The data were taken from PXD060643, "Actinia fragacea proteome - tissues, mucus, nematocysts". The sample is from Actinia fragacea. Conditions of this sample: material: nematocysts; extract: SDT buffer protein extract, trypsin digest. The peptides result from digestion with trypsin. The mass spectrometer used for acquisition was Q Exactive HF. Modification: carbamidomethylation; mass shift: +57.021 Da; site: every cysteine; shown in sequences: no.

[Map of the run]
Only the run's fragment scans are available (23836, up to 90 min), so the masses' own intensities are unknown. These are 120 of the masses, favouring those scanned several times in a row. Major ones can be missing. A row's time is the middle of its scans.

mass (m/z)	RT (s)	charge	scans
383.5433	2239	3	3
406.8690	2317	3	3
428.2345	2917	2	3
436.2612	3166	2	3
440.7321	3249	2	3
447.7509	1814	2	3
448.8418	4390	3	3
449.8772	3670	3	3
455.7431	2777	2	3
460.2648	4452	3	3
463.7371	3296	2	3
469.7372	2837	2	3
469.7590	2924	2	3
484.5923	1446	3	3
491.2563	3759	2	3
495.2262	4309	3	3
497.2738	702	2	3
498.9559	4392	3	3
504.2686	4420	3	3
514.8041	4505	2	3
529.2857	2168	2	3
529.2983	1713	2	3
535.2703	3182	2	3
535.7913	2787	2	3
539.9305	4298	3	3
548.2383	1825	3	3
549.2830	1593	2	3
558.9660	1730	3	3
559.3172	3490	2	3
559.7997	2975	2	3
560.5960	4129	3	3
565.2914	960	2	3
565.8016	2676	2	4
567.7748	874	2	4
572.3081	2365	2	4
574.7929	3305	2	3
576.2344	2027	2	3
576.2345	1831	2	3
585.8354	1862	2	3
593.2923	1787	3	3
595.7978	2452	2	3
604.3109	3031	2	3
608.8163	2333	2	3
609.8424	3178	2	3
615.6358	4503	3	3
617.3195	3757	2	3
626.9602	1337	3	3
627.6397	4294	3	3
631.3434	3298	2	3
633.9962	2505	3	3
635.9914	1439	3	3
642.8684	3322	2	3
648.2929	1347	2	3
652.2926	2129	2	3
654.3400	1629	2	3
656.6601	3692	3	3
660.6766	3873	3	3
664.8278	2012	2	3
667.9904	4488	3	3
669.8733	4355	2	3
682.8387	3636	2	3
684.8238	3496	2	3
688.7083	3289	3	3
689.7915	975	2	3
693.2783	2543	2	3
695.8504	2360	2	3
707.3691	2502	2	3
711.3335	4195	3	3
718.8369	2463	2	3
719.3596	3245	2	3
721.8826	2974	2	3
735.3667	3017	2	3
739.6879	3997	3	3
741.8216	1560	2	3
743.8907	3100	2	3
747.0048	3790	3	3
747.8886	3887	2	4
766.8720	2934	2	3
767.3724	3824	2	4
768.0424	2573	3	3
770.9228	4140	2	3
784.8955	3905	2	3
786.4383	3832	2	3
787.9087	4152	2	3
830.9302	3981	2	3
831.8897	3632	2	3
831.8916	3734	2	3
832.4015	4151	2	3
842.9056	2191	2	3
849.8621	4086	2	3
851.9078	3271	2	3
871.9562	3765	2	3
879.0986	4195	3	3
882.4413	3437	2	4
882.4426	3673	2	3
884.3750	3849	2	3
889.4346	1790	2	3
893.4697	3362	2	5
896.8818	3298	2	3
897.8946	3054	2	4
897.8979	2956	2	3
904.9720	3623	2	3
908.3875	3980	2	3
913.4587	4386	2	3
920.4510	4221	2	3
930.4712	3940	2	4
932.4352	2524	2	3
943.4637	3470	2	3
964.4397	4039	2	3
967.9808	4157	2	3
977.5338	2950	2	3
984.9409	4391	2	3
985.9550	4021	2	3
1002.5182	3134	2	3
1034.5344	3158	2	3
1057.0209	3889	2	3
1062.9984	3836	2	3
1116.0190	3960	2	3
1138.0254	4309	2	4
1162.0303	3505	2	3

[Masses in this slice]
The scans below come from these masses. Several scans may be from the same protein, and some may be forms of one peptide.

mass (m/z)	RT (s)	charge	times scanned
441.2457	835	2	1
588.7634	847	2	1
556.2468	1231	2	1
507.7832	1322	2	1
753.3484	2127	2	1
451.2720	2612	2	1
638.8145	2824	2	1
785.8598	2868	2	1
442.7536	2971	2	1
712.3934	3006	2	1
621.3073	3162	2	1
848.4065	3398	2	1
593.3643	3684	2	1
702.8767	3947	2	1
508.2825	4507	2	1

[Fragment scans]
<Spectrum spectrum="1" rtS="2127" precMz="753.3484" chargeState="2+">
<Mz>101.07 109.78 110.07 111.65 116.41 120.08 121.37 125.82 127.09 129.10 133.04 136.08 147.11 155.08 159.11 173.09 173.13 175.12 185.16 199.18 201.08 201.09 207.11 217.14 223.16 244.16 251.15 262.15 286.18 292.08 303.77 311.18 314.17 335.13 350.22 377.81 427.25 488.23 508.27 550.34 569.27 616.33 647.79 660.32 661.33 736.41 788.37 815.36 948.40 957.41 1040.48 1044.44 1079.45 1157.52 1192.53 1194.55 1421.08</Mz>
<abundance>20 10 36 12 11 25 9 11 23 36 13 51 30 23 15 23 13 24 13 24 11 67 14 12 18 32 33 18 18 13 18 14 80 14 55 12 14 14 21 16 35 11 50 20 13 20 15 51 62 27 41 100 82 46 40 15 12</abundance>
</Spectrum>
Suggested sequence: AEIIMCQTADEPK
Posterior probability: 0.90
Source protein: Protein flightless-1 homolog (LOC116308690, A0A6P8J5N9, Actinia tenebrosa)
Peak labels:
101.07	Imm-Q
129.10	y1-18
133.04	Imm-C(cam)
147.11	y1
173.09	a2
201.09	b2
244.16	y2
286.18	a3
314.17	b3
427.25	b4
488.23	y4
660.32	y6
788.37	y7
948.40	y8
1079.45	y9
1192.53	y10
Likely interfering peptide: LVHLSGYVTCDSR [z=2] - y1 175.12, y2 262.15, b3 350.22, y8 957.41, y9 1044.44, y10 1157.52

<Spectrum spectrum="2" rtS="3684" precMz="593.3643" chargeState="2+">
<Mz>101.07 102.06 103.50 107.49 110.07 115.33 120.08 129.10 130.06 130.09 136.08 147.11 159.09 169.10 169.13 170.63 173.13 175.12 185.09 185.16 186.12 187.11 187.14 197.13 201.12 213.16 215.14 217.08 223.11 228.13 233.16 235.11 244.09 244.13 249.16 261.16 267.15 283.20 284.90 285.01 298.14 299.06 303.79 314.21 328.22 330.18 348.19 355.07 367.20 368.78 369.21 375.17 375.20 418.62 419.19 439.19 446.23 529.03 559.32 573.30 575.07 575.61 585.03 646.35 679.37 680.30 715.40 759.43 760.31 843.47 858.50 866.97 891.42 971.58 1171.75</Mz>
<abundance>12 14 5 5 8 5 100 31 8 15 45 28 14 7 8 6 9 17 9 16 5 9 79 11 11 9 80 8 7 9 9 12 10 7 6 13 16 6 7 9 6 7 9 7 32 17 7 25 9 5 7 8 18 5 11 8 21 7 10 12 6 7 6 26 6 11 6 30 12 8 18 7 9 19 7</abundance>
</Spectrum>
Suggested sequence: TLLVLSLANNK
Posterior probability: 0.99
Source protein: Protein flightless-1 homolog (LOC116308690, A0A6P8J5N9, Actinia tenebrosa)
Peak labels:
129.10	y1-18
130.09	y1-17
147.11	y1
187.14	a2
197.13	b2-18
215.14	b2
244.13	y2-17
261.16	y2
314.21	int. LSL
328.22	b3
375.20	y3
446.23	y4
559.32	y5
646.35	y6
759.43	y7
858.50	y8
971.58	y9

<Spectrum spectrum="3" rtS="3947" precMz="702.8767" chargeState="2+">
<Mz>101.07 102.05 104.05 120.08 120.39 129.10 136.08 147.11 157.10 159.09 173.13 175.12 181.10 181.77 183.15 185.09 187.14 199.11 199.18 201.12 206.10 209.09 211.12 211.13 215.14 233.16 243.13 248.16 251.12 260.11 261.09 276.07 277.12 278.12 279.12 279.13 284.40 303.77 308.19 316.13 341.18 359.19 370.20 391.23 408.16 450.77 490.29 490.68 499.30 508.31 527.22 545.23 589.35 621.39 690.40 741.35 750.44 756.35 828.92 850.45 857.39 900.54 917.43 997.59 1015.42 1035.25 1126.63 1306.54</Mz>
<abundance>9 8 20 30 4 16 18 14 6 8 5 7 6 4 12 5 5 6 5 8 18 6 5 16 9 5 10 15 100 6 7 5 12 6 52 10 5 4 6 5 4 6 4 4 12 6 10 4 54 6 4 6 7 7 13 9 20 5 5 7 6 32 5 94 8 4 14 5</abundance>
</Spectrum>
Suggested sequence: MFEPPLTVIETK
Posterior probability: 0.99
Source protein: Calsequestrin (LOC116295963, A0A6P8I4Q8, Actinia tenebrosa)
Peak labels:
102.05	Imm-E
104.05	Imm-M
120.08	Imm-F
129.10	y1-18
147.11	y1
173.13	int. TV-28
187.14	int. LT-28
201.12	int. TV
215.14	int. LT
243.13	int. IE
248.16	y2
251.12	a2
277.12	int. FE
279.12	b2
308.19	int. PPL
359.19	y3-18
408.16	b3
450.77	y8^2+
490.29	y4
499.30	y9^2+
508.31	int. PPLTV
589.35	y5
621.39	int. PPLTVI
690.40	y6
900.54	y8
997.59	y9
1126.63	y10

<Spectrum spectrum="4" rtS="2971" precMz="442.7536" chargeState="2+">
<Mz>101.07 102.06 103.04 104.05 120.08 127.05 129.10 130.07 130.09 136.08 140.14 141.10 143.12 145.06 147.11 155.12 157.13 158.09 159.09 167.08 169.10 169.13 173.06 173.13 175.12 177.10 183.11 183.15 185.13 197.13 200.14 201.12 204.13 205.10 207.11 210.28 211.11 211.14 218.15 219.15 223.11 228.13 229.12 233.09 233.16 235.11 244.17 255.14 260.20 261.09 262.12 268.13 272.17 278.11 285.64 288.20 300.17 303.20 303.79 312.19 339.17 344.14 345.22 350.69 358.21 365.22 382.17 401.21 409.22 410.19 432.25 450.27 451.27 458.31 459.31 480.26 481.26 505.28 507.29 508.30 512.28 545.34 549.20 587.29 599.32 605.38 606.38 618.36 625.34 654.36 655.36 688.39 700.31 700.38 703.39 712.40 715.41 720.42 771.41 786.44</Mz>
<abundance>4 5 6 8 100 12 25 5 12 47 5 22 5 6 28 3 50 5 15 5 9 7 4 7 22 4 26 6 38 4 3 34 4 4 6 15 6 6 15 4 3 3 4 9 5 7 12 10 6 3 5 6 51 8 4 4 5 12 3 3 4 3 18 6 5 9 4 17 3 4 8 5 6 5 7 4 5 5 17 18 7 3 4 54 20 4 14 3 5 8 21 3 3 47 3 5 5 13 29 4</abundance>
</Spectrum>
Suggested sequence: LALWEPR
Posterior probability: 0.99
Source protein: Uncharacterized protein LOC116292637 (LOC116292637, A0A6P8HT83, Actinia tenebrosa)
Peak labels:
102.06	Imm-E
157.13	a2
158.09	y1-17
159.09	Imm-W
175.12	y1
185.13	b2
255.14	y2-17
272.17	y2
285.64	y4-17^2+
350.69	y5^2+
401.21	y3
587.29	y4
700.38	y5
771.41	y6

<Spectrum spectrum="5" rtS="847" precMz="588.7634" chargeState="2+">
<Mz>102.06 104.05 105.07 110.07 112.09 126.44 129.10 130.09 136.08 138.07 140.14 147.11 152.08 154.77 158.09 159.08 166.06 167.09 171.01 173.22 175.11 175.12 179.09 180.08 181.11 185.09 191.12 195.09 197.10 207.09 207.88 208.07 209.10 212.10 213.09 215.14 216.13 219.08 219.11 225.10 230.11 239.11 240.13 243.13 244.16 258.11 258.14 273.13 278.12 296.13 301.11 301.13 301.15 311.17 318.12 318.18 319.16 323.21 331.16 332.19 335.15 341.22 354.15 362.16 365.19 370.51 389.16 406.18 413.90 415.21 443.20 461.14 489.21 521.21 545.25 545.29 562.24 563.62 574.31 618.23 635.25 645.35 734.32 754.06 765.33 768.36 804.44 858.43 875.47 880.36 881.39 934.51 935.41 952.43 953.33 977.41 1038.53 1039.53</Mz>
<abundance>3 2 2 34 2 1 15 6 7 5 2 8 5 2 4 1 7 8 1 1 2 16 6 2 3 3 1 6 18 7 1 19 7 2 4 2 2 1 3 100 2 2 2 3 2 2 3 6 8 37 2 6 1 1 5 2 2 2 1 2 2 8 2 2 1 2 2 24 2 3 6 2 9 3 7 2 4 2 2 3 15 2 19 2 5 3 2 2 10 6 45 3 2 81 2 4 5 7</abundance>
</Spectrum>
Suggested sequence: SHAFVNDACR
Posterior probability: 0.99
Source protein: Uncharacterized protein LOC116297682 (LOC116297682, A0A6P8HZL6, Actinia tenebrosa)
Peak labels:
110.07	Imm-H
112.09	Imm-R-17
158.09	y1-17
175.12	y1
181.11	int. HA-28
191.12	int. AF-28
197.10	a2
207.09	b2-18
209.10	int. HA
219.11	int. AF
225.10	b2
278.12	b3-18
296.13	b3
301.11	int. NDA
318.12	y2-17
318.18	int. AFV
335.15	y2
389.16	y3-17
406.18	y3
415.21	a4
443.20	b4
461.14	int. NDAC
521.21	y4
545.25	y9^2+
618.23	y5-17
635.25	y5
734.32	y6
881.39	y7
935.41	y8-17
952.43	y8

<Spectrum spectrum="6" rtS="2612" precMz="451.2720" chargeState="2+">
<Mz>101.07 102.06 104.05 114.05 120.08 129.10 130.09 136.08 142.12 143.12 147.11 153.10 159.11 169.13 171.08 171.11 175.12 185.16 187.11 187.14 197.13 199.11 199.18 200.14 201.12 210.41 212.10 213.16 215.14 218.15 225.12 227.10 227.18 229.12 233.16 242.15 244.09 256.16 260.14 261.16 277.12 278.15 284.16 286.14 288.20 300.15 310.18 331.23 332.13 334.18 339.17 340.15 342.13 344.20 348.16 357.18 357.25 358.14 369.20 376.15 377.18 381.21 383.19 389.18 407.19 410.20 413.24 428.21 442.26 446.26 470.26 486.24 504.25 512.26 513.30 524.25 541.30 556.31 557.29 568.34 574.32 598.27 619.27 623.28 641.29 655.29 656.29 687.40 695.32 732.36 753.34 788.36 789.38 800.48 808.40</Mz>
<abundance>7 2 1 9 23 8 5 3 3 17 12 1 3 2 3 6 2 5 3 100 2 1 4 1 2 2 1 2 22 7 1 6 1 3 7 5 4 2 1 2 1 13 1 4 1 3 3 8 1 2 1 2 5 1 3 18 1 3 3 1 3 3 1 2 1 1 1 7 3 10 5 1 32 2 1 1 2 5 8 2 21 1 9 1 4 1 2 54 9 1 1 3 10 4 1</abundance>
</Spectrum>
Suggested sequence: TLIQDLAK
Posterior probability: 0.99
Source protein: a variant or close relative of Uncharacterized protein LOC116301762 (LOC116301762, A0A6P8IJX0, Actinia tenebrosa)
Peak labels:
101.07	Imm-Q
129.10	y1-18
130.09	y1-17
147.11	y1
187.14	a2
197.13	b2-18
199.18	int. LI-28
200.14	y2-18
201.12	y2-17
215.14	b2
218.15	y2
227.18	int. LI
229.12	int. DL
242.15	int. IQ
244.09	int. QD
300.15	int. DLA
331.23	y3
344.20	y6^2+
357.18	int. IQD
428.21	int. QDLA
442.26	prec-18^2+
446.26	y4
470.26	int. LIQD
556.31	y5-18
557.29	y5-17
574.32	y5
687.40	y6
800.48	y7

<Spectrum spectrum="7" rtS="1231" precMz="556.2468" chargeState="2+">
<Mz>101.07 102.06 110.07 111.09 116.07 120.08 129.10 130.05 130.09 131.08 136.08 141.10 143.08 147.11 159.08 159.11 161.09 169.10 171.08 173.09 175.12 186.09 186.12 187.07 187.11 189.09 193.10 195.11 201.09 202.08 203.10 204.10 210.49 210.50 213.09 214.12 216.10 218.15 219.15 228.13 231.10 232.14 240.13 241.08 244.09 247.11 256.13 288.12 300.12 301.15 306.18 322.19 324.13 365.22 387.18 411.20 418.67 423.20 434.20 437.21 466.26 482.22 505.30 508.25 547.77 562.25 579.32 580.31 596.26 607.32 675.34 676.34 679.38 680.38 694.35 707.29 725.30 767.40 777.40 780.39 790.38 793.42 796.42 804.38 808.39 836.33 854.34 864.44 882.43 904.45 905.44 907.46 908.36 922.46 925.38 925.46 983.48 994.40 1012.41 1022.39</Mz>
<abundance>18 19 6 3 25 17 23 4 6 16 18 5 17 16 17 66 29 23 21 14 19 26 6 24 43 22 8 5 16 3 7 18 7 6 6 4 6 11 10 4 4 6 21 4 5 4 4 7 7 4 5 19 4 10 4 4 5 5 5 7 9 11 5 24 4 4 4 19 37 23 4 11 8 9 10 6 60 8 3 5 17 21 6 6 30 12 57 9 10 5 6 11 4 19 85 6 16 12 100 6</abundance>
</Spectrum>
Suggested sequence: VSAEENCFR
Posterior probability: 0.99
Source protein: Uncharacterized protein LOC116301762 (LOC116301762, A0A6P8IJX0, Actinia tenebrosa)
Peak labels:
102.06	Imm-E
120.08	Imm-F
131.08	int. SA-28
159.08	int. SA
159.11	a2
169.10	b2-18
173.09	int. AE-28
175.12	y1
187.11	b2
201.09	int. AE
216.10	int. EN-28
240.13	b3-18
244.09	int. EN
288.12	int. SAE
322.19	y2
387.18	b4
418.67	y6-18^2+
482.22	y3
596.26	y4
707.29	y5-18
725.30	y5
836.33	y6-18
854.34	y6
908.36	y7-17
925.38	y7
994.40	y8-18
1012.41	y8

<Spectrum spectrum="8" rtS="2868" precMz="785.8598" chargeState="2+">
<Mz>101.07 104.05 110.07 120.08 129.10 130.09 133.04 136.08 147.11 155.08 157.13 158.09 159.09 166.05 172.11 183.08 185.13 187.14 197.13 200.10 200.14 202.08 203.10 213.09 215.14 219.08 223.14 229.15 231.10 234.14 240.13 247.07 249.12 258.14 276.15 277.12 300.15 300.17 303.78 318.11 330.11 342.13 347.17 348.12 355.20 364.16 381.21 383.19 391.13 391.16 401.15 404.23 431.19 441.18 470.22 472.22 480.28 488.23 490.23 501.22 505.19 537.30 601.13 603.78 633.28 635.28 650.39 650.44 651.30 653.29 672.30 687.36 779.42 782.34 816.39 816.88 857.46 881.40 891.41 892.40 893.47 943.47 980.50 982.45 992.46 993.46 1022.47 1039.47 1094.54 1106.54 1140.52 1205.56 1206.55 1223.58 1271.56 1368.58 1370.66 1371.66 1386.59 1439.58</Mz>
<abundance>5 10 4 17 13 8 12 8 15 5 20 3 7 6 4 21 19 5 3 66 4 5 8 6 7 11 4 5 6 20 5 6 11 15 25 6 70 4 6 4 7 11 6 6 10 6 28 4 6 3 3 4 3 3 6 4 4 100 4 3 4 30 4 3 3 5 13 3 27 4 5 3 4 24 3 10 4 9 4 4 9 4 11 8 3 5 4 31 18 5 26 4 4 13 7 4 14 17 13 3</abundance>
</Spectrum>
Suggested sequence: LADMTGTVMYPDEK
Posterior probability: 0.99
Source protein: Complex I-49kD (LOC116303509, A0A6P8IPW9, Actinia tenebrosa)
Peak labels:
104.05	Imm-M
129.10	y1-18
130.09	y1-17
136.08	Imm-Y
147.11	y1
157.13	a2
185.13	b2
213.09	int. PD
219.08	int. DM-28
247.07	int. DM
258.14	y2-18
276.15	y2
300.15	b3
318.11	int. ADM
330.11	int. DMT-18
342.13	int. PDE
348.12	int. DMT
431.19	b4
470.22	y4-18
488.23	y4
505.19	int. YPDE
633.28	y5-18
651.30	y5
672.30	b7-18
782.34	y6
881.40	y7
982.45	y8
1039.47	y9
1140.52	y10
1271.56	y11
1368.58	y12-18
1386.59	y12
Likely interfering peptide: AQFENSNEIGVFSK [z=2] - b2 200.10, y2 234.14, b3 347.17, y3 381.21, y4 480.28, y5 537.30, y6 650.39, y7 779.42, y8 893.47, y9 980.50, y10 1094.54, y11 1223.58, y12 1370.66

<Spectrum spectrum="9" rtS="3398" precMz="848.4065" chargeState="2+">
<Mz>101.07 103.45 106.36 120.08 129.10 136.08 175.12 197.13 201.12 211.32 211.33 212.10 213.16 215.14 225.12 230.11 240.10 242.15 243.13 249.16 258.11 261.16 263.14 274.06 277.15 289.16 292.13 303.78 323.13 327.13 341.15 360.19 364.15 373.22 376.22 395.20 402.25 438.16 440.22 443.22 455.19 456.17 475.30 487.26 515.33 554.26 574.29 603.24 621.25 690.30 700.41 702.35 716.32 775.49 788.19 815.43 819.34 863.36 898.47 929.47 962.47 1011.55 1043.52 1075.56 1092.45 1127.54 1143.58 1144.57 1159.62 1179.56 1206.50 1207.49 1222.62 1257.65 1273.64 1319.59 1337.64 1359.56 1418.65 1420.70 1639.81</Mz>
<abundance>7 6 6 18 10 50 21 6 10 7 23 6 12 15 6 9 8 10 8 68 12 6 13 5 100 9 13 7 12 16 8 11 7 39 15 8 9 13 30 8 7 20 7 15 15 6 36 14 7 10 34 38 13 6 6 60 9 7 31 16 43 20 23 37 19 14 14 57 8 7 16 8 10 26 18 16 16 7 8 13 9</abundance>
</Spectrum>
Suggested sequence: YLVLNCLEEEQER via the M+1 peak
Posterior probability: 0.99
Source protein: Transcription elongation regulator 1-like (LOC116308607, A0A6P8J5J5, Actinia tenebrosa)
Peak labels:
101.07	Imm-Q
136.08	Imm-Y
175.12	y1
249.16	a2
277.15	b2
376.22	b3
690.30	y5
819.34	y6
1092.45	y8
1206.50	y9
1319.59	y10
1418.65	y11

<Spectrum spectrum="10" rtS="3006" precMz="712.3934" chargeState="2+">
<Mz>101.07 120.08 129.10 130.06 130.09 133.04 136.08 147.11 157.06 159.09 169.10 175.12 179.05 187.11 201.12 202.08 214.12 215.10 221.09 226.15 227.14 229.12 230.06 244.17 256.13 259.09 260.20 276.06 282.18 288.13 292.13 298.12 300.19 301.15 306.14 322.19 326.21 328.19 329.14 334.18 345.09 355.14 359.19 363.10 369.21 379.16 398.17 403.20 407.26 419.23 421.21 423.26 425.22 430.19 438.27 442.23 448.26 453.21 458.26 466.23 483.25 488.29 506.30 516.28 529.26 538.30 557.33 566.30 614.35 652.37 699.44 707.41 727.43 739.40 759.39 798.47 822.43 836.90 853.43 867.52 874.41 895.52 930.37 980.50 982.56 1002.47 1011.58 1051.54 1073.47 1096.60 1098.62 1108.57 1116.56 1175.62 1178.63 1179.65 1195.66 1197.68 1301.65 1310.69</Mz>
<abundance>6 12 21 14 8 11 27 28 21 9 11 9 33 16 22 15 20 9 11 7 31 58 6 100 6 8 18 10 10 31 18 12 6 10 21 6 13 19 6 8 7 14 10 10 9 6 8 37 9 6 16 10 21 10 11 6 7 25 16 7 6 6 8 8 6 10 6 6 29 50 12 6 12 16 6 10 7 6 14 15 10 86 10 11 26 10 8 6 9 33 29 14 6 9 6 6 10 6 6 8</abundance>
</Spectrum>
Suggested sequence: IDVNSPAIGVVDPK
Posterior probability: 0.99
Source protein: Calsequestrin (LOC116295963, A0A6P8I4Q8, Actinia tenebrosa)
Peak labels:
129.10	y1-18
130.09	y1-17
147.11	y1
201.12	a2
226.15	y2-18
227.14	y2-17
229.12	b2
244.17	y2
256.13	int. SPA
282.18	int. PAI
300.19	a3
301.15	int. VNS
328.19	b3
329.14	int. DVN
359.19	y3
369.21	int. SPAI
438.27	int. PAIGV
442.23	b4
448.26	y9^2+
458.26	y4
529.26	b5
557.33	y5
614.35	y6
727.43	y7
798.47	y8
895.52	y9
982.56	y10
1096.60	y11
1178.63	y12-17
1195.66	y12
1310.69	y13

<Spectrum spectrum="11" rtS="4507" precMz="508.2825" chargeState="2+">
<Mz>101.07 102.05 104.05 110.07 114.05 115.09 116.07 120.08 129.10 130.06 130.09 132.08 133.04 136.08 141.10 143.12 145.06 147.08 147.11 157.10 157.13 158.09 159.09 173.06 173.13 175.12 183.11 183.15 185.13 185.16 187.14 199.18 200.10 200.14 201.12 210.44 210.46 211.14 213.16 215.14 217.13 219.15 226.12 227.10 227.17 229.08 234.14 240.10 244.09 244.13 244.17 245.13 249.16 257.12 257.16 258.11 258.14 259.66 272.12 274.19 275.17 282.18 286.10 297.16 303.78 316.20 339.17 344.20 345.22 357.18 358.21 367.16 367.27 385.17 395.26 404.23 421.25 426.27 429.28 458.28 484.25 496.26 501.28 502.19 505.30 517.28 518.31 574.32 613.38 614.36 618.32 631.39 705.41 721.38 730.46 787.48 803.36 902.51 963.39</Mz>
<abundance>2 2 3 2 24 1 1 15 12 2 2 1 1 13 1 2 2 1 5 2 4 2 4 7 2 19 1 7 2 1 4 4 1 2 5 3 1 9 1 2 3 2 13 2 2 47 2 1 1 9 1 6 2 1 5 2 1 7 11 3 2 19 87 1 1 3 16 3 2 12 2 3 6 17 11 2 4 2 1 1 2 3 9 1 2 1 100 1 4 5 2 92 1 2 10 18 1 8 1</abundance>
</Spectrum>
Suggested sequence: (ac)-ADGVLPFVR
Posterior probability: 0.99
Source protein: Protein flightless-1 homolog (LOC116308690, A0A6P8J5N9, Actinia tenebrosa)
Peak labels:
114.05	b1
120.08	Imm-F
129.10	int. GV-28
145.06	int. DG-28
157.10	int. GV
158.09	y1-17
173.06	int. DG
175.12	y1
183.15	int. LP-28
185.16	int. VL-28
211.14	int. LP
213.16	int. VL
217.13	int. PF-28
229.08	b2
245.13	int. PF
257.16	y2-17
258.11	a3
259.66	y4^2+
272.12	int. DGV
274.19	y2
286.10	b3
316.20	y5^2+
344.20	int. PFV
357.18	a4
358.21	int. LPF
367.16	b4-18
385.17	b4
404.23	y3-17
421.25	y3
501.28	y4-17
518.31	y4
614.36	y5-17
631.39	y5
730.46	y6
787.48	y7
902.51	y8

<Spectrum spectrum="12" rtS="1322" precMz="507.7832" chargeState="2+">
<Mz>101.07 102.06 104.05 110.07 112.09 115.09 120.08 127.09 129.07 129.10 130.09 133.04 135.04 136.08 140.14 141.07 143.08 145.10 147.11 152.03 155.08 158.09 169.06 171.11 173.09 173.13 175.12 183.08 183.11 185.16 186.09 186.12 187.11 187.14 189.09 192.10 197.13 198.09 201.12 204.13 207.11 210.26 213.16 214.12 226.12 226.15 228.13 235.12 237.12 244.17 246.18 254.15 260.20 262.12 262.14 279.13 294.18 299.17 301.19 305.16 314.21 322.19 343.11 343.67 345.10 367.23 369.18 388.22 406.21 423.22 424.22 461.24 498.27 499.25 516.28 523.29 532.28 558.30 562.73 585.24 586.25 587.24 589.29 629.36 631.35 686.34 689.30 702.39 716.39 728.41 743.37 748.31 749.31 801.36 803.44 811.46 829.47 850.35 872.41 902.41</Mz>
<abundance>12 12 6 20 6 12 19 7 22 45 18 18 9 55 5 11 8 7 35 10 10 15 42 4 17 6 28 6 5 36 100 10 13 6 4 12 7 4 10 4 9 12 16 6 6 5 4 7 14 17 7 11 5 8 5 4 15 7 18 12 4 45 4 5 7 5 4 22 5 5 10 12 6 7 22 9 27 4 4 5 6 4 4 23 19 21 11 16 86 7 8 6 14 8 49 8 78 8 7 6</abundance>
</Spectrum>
Suggested sequence: GQLSIQSGPK
Posterior probability: 0.99
Source protein: Tyrosine-protein kinase (LOC116302664, A0A6P8ILN3, Actinia tenebrosa)
Peak labels:
101.07	Imm-Q
129.10	y1-18
130.09	y1-17
147.11	y1
158.09	a2
169.06	b2-17
186.09	b2
226.15	y2-18
244.17	y2
299.17	b3
301.19	y3
369.18	b4-17
388.22	y4
498.27	y5-18
499.25	y5-17
516.28	y5
629.36	y6
716.39	y7
811.46	y8-18
829.47	y8
Likely interfering peptide: LVTAVATQGR [z=2] - y1 175.12, b2 213.16, b3 314.21, y4 461.24, y5 532.28, y6 631.35, y7 702.39, y8 803.44

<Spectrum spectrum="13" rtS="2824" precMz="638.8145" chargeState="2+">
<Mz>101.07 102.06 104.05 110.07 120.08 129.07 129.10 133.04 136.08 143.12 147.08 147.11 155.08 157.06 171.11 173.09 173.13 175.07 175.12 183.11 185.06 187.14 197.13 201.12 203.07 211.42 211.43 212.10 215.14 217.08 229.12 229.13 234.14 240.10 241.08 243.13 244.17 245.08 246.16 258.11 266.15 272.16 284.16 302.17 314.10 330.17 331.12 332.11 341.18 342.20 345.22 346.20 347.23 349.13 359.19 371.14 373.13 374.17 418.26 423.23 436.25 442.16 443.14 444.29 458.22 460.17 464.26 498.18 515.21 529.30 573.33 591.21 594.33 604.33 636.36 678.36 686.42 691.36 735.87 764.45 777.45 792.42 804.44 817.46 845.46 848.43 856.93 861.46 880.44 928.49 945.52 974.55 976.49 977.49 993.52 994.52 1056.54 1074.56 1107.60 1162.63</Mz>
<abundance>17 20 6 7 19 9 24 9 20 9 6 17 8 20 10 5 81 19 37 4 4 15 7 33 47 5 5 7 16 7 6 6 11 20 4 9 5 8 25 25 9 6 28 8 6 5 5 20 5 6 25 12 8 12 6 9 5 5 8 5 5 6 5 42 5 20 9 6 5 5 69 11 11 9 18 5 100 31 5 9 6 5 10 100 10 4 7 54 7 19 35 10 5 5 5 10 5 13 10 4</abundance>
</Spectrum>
Suggested sequence: SDEQMLEVVAR
Posterior probability: 0.99
Source protein: Calsequestrin (LOC116295963, A0A6P8I4Q8, Actinia tenebrosa)
Peak labels:
101.07	Imm-Q
102.06	Imm-E
104.05	Imm-M
143.12	int. VA-28
171.11	int. VA
175.07	a2
175.12	y1
185.06	b2-18
203.07	b2
215.14	int. LE-28
217.08	int. DE-28
229.12	int. EV
229.13	y2-17
240.10	int. EQ-18
243.13	int. LE
245.08	int. DE
246.16	y2
258.11	int. EQ
314.10	b3-18
332.11	b3
342.20	int. LEV
345.22	y3
373.13	int. DEQ
374.17	int. MLE
442.16	b4-18
443.14	b4-17
444.29	y4
460.17	b4
464.26	y8-18^2+
573.33	y5
591.21	b5
686.42	y6
817.46	y7
928.49	y8-17
945.52	y8
1056.54	y9-18
1074.56	y9
Likely interfering peptide: LSTLGISGEALSK [z=2] - y1 147.11, b2 201.12, y2 234.14, b3 302.17, y3 347.23, y4 418.26, y6 604.33, y7 691.36, y8 804.44, y9 861.46, y10 974.55, y12 1162.63

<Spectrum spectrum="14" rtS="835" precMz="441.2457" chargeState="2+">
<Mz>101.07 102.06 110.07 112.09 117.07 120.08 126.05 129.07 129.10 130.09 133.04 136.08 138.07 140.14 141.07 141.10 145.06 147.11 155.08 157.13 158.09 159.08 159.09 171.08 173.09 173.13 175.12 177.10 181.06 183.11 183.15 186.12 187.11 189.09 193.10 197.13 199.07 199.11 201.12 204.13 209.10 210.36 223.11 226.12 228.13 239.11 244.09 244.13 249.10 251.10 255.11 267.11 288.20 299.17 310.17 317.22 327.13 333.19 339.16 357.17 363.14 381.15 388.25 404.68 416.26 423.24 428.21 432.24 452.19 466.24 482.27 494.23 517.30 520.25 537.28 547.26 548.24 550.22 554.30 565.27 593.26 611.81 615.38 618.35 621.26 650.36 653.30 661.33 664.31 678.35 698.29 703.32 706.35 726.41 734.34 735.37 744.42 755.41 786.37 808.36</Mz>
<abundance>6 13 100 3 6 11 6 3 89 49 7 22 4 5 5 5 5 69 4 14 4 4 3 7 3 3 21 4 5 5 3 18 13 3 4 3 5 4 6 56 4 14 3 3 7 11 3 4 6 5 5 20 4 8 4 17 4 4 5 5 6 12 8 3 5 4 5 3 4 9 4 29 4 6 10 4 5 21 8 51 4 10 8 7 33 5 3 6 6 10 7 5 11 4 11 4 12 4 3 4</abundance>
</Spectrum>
Suggested sequence: HENLALGK
Posterior probability: 0.99
Source protein: Tyrosine-protein kinase (LOC116302664, A0A6P8ILN3, Actinia tenebrosa)
Peak labels:
102.06	Imm-E
110.07	Imm-H
129.10	y1-18
130.09	y1-17
147.11	y1
186.12	y2-18
187.11	y2-17
204.13	y2
228.13	int. NL
239.11	a2
244.09	int. EN
249.10	b2-18
267.11	b2
299.17	int. NLA
317.22	y3
339.16	int. ENL-18
357.17	int. ENL
363.14	b3-18
381.15	b3
388.25	y4
428.21	int. ENLA
432.24	prec-18^2+
466.24	a4
494.23	b4
537.28	a5
547.26	b5-18
548.24	b5-17
565.27	b5
615.38	y6
650.36	a6
661.33	b6-17
678.35	b6
726.41	y7-18
735.37	b7
744.42	y7

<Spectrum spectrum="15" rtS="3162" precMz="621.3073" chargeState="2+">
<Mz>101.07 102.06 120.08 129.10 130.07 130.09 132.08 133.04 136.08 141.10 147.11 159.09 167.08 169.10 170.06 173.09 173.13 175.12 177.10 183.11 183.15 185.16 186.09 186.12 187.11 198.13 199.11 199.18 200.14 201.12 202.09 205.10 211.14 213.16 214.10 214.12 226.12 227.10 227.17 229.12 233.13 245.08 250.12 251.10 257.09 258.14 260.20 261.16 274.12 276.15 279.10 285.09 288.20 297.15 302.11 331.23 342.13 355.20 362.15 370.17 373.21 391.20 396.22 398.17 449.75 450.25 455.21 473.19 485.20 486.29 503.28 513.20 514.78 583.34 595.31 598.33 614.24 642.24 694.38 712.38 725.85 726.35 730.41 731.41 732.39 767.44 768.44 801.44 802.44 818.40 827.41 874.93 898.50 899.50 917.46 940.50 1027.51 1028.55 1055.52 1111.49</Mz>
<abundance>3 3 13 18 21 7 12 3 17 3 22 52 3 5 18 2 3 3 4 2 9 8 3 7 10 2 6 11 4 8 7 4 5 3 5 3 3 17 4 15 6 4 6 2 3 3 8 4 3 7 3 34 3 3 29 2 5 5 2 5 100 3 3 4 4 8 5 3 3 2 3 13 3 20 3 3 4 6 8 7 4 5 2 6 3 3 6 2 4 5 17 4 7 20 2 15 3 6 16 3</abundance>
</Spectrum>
Suggested sequence: WDIDEPIPEK
Posterior probability: 0.99
Source protein: Complex I-49kD (LOC116303509, A0A6P8IPW9, Actinia tenebrosa)
Peak labels:
102.06	Imm-E
129.10	y1-18
130.09	y1-17
147.11	y1
159.09	Imm-W
258.14	y2-18
274.12	a2
276.15	y2
302.11	b2
342.13	int. DEP
355.20	y3-18
373.21	y3
455.21	int. IDEP
473.19	int. DIDE
486.29	y4
583.34	y5
694.38	y6-18
712.38	y6
827.41	y7
940.50	y8
1055.52	y9
Likely interfering peptide: IDIPAGAVLENK [z=2] - b2 229.12, y2 261.16, y4 503.28, y7 730.41, y8 801.44, y9 898.50

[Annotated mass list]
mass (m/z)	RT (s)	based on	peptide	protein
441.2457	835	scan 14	HENLALGK	Tyrosine-protein kinase (A0A6P8ILN3)
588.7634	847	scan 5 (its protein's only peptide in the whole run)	SHAFVNDACR	Uncharacterized protein LOC116297682 (A0A6P8HZL6) (rests on one peptide)
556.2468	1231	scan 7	VSAEENCFR	Uncharacterized protein LOC116301762 (A0A6P8IJX0)
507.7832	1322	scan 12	GQLSIQSGPK	Tyrosine-protein kinase (A0A6P8ILN3)
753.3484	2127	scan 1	AEIIMCQTADEPK	Protein flightless-1 homolog (A0A6P8J5N9)
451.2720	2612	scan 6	TLIQDLAK	a variant or close relative of Uncharacterized protein LOC116301762 (A0A6P8IJX0)
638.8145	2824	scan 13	SDEQMLEVVAR	Calsequestrin (A0A6P8I4Q8)
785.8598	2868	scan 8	LADMTGTVMYPDEK	Complex I-49kD (A0A6P8IPW9)
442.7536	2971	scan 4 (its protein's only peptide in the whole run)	LALWEPR	Uncharacterized protein LOC116292637 (A0A6P8HT83) (rests on one peptide)
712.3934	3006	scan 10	IDVNSPAIGVVDPK	Calsequestrin (A0A6P8I4Q8)
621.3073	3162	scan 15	WDIDEPIPEK	Complex I-49kD (A0A6P8IPW9)
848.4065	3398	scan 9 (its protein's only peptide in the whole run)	YLVLNCLEEEQER via the M+1 peak	Transcription elongation regulator 1-like (A0A6P8J5J5) (rests on one peptide)
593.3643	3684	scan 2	TLLVLSLANNK	Protein flightless-1 homolog (A0A6P8J5N9)
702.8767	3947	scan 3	MFEPPLTVIETK	Calsequestrin (A0A6P8I4Q8)
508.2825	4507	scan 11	(ac)-ADGVLPFVR	Protein flightless-1 homolog (A0A6P8J5N9)

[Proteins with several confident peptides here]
- Scans 1, 2 and 11: 3 peptides of Protein flightless-1 homolog (LOC116308690, A0A6P8J5N9, Actinia tenebrosa). These scans cover residues 2-10, 127-137 and 703-715 of its 1265 residues.
- Scans 3, 10 and 13: 3 peptides of Calsequestrin (LOC116295963, A0A6P8I4Q8, Actinia tenebrosa). These scans cover residues 86-96, 155-166 and 338-351 of its 425 residues.
- Scans 6 and 7: 2 peptides of Uncharacterized protein LOC116301762 (LOC116301762, A0A6P8IJX0, Actinia tenebrosa) or of its close relatives.
- Scans 8 and 15: 2 peptides of Complex I-49kD (LOC116303509, A0A6P8IPW9, Actinia tenebrosa). These scans cover residues 54-67 and 71-80 of its 468 residues.
- Scans 12 and 14: 2 peptides of Tyrosine-protein kinase (LOC116302664, A0A6P8ILN3, Actinia tenebrosa). These scans cover residues 215-224 and 364-371 of its 631 residues.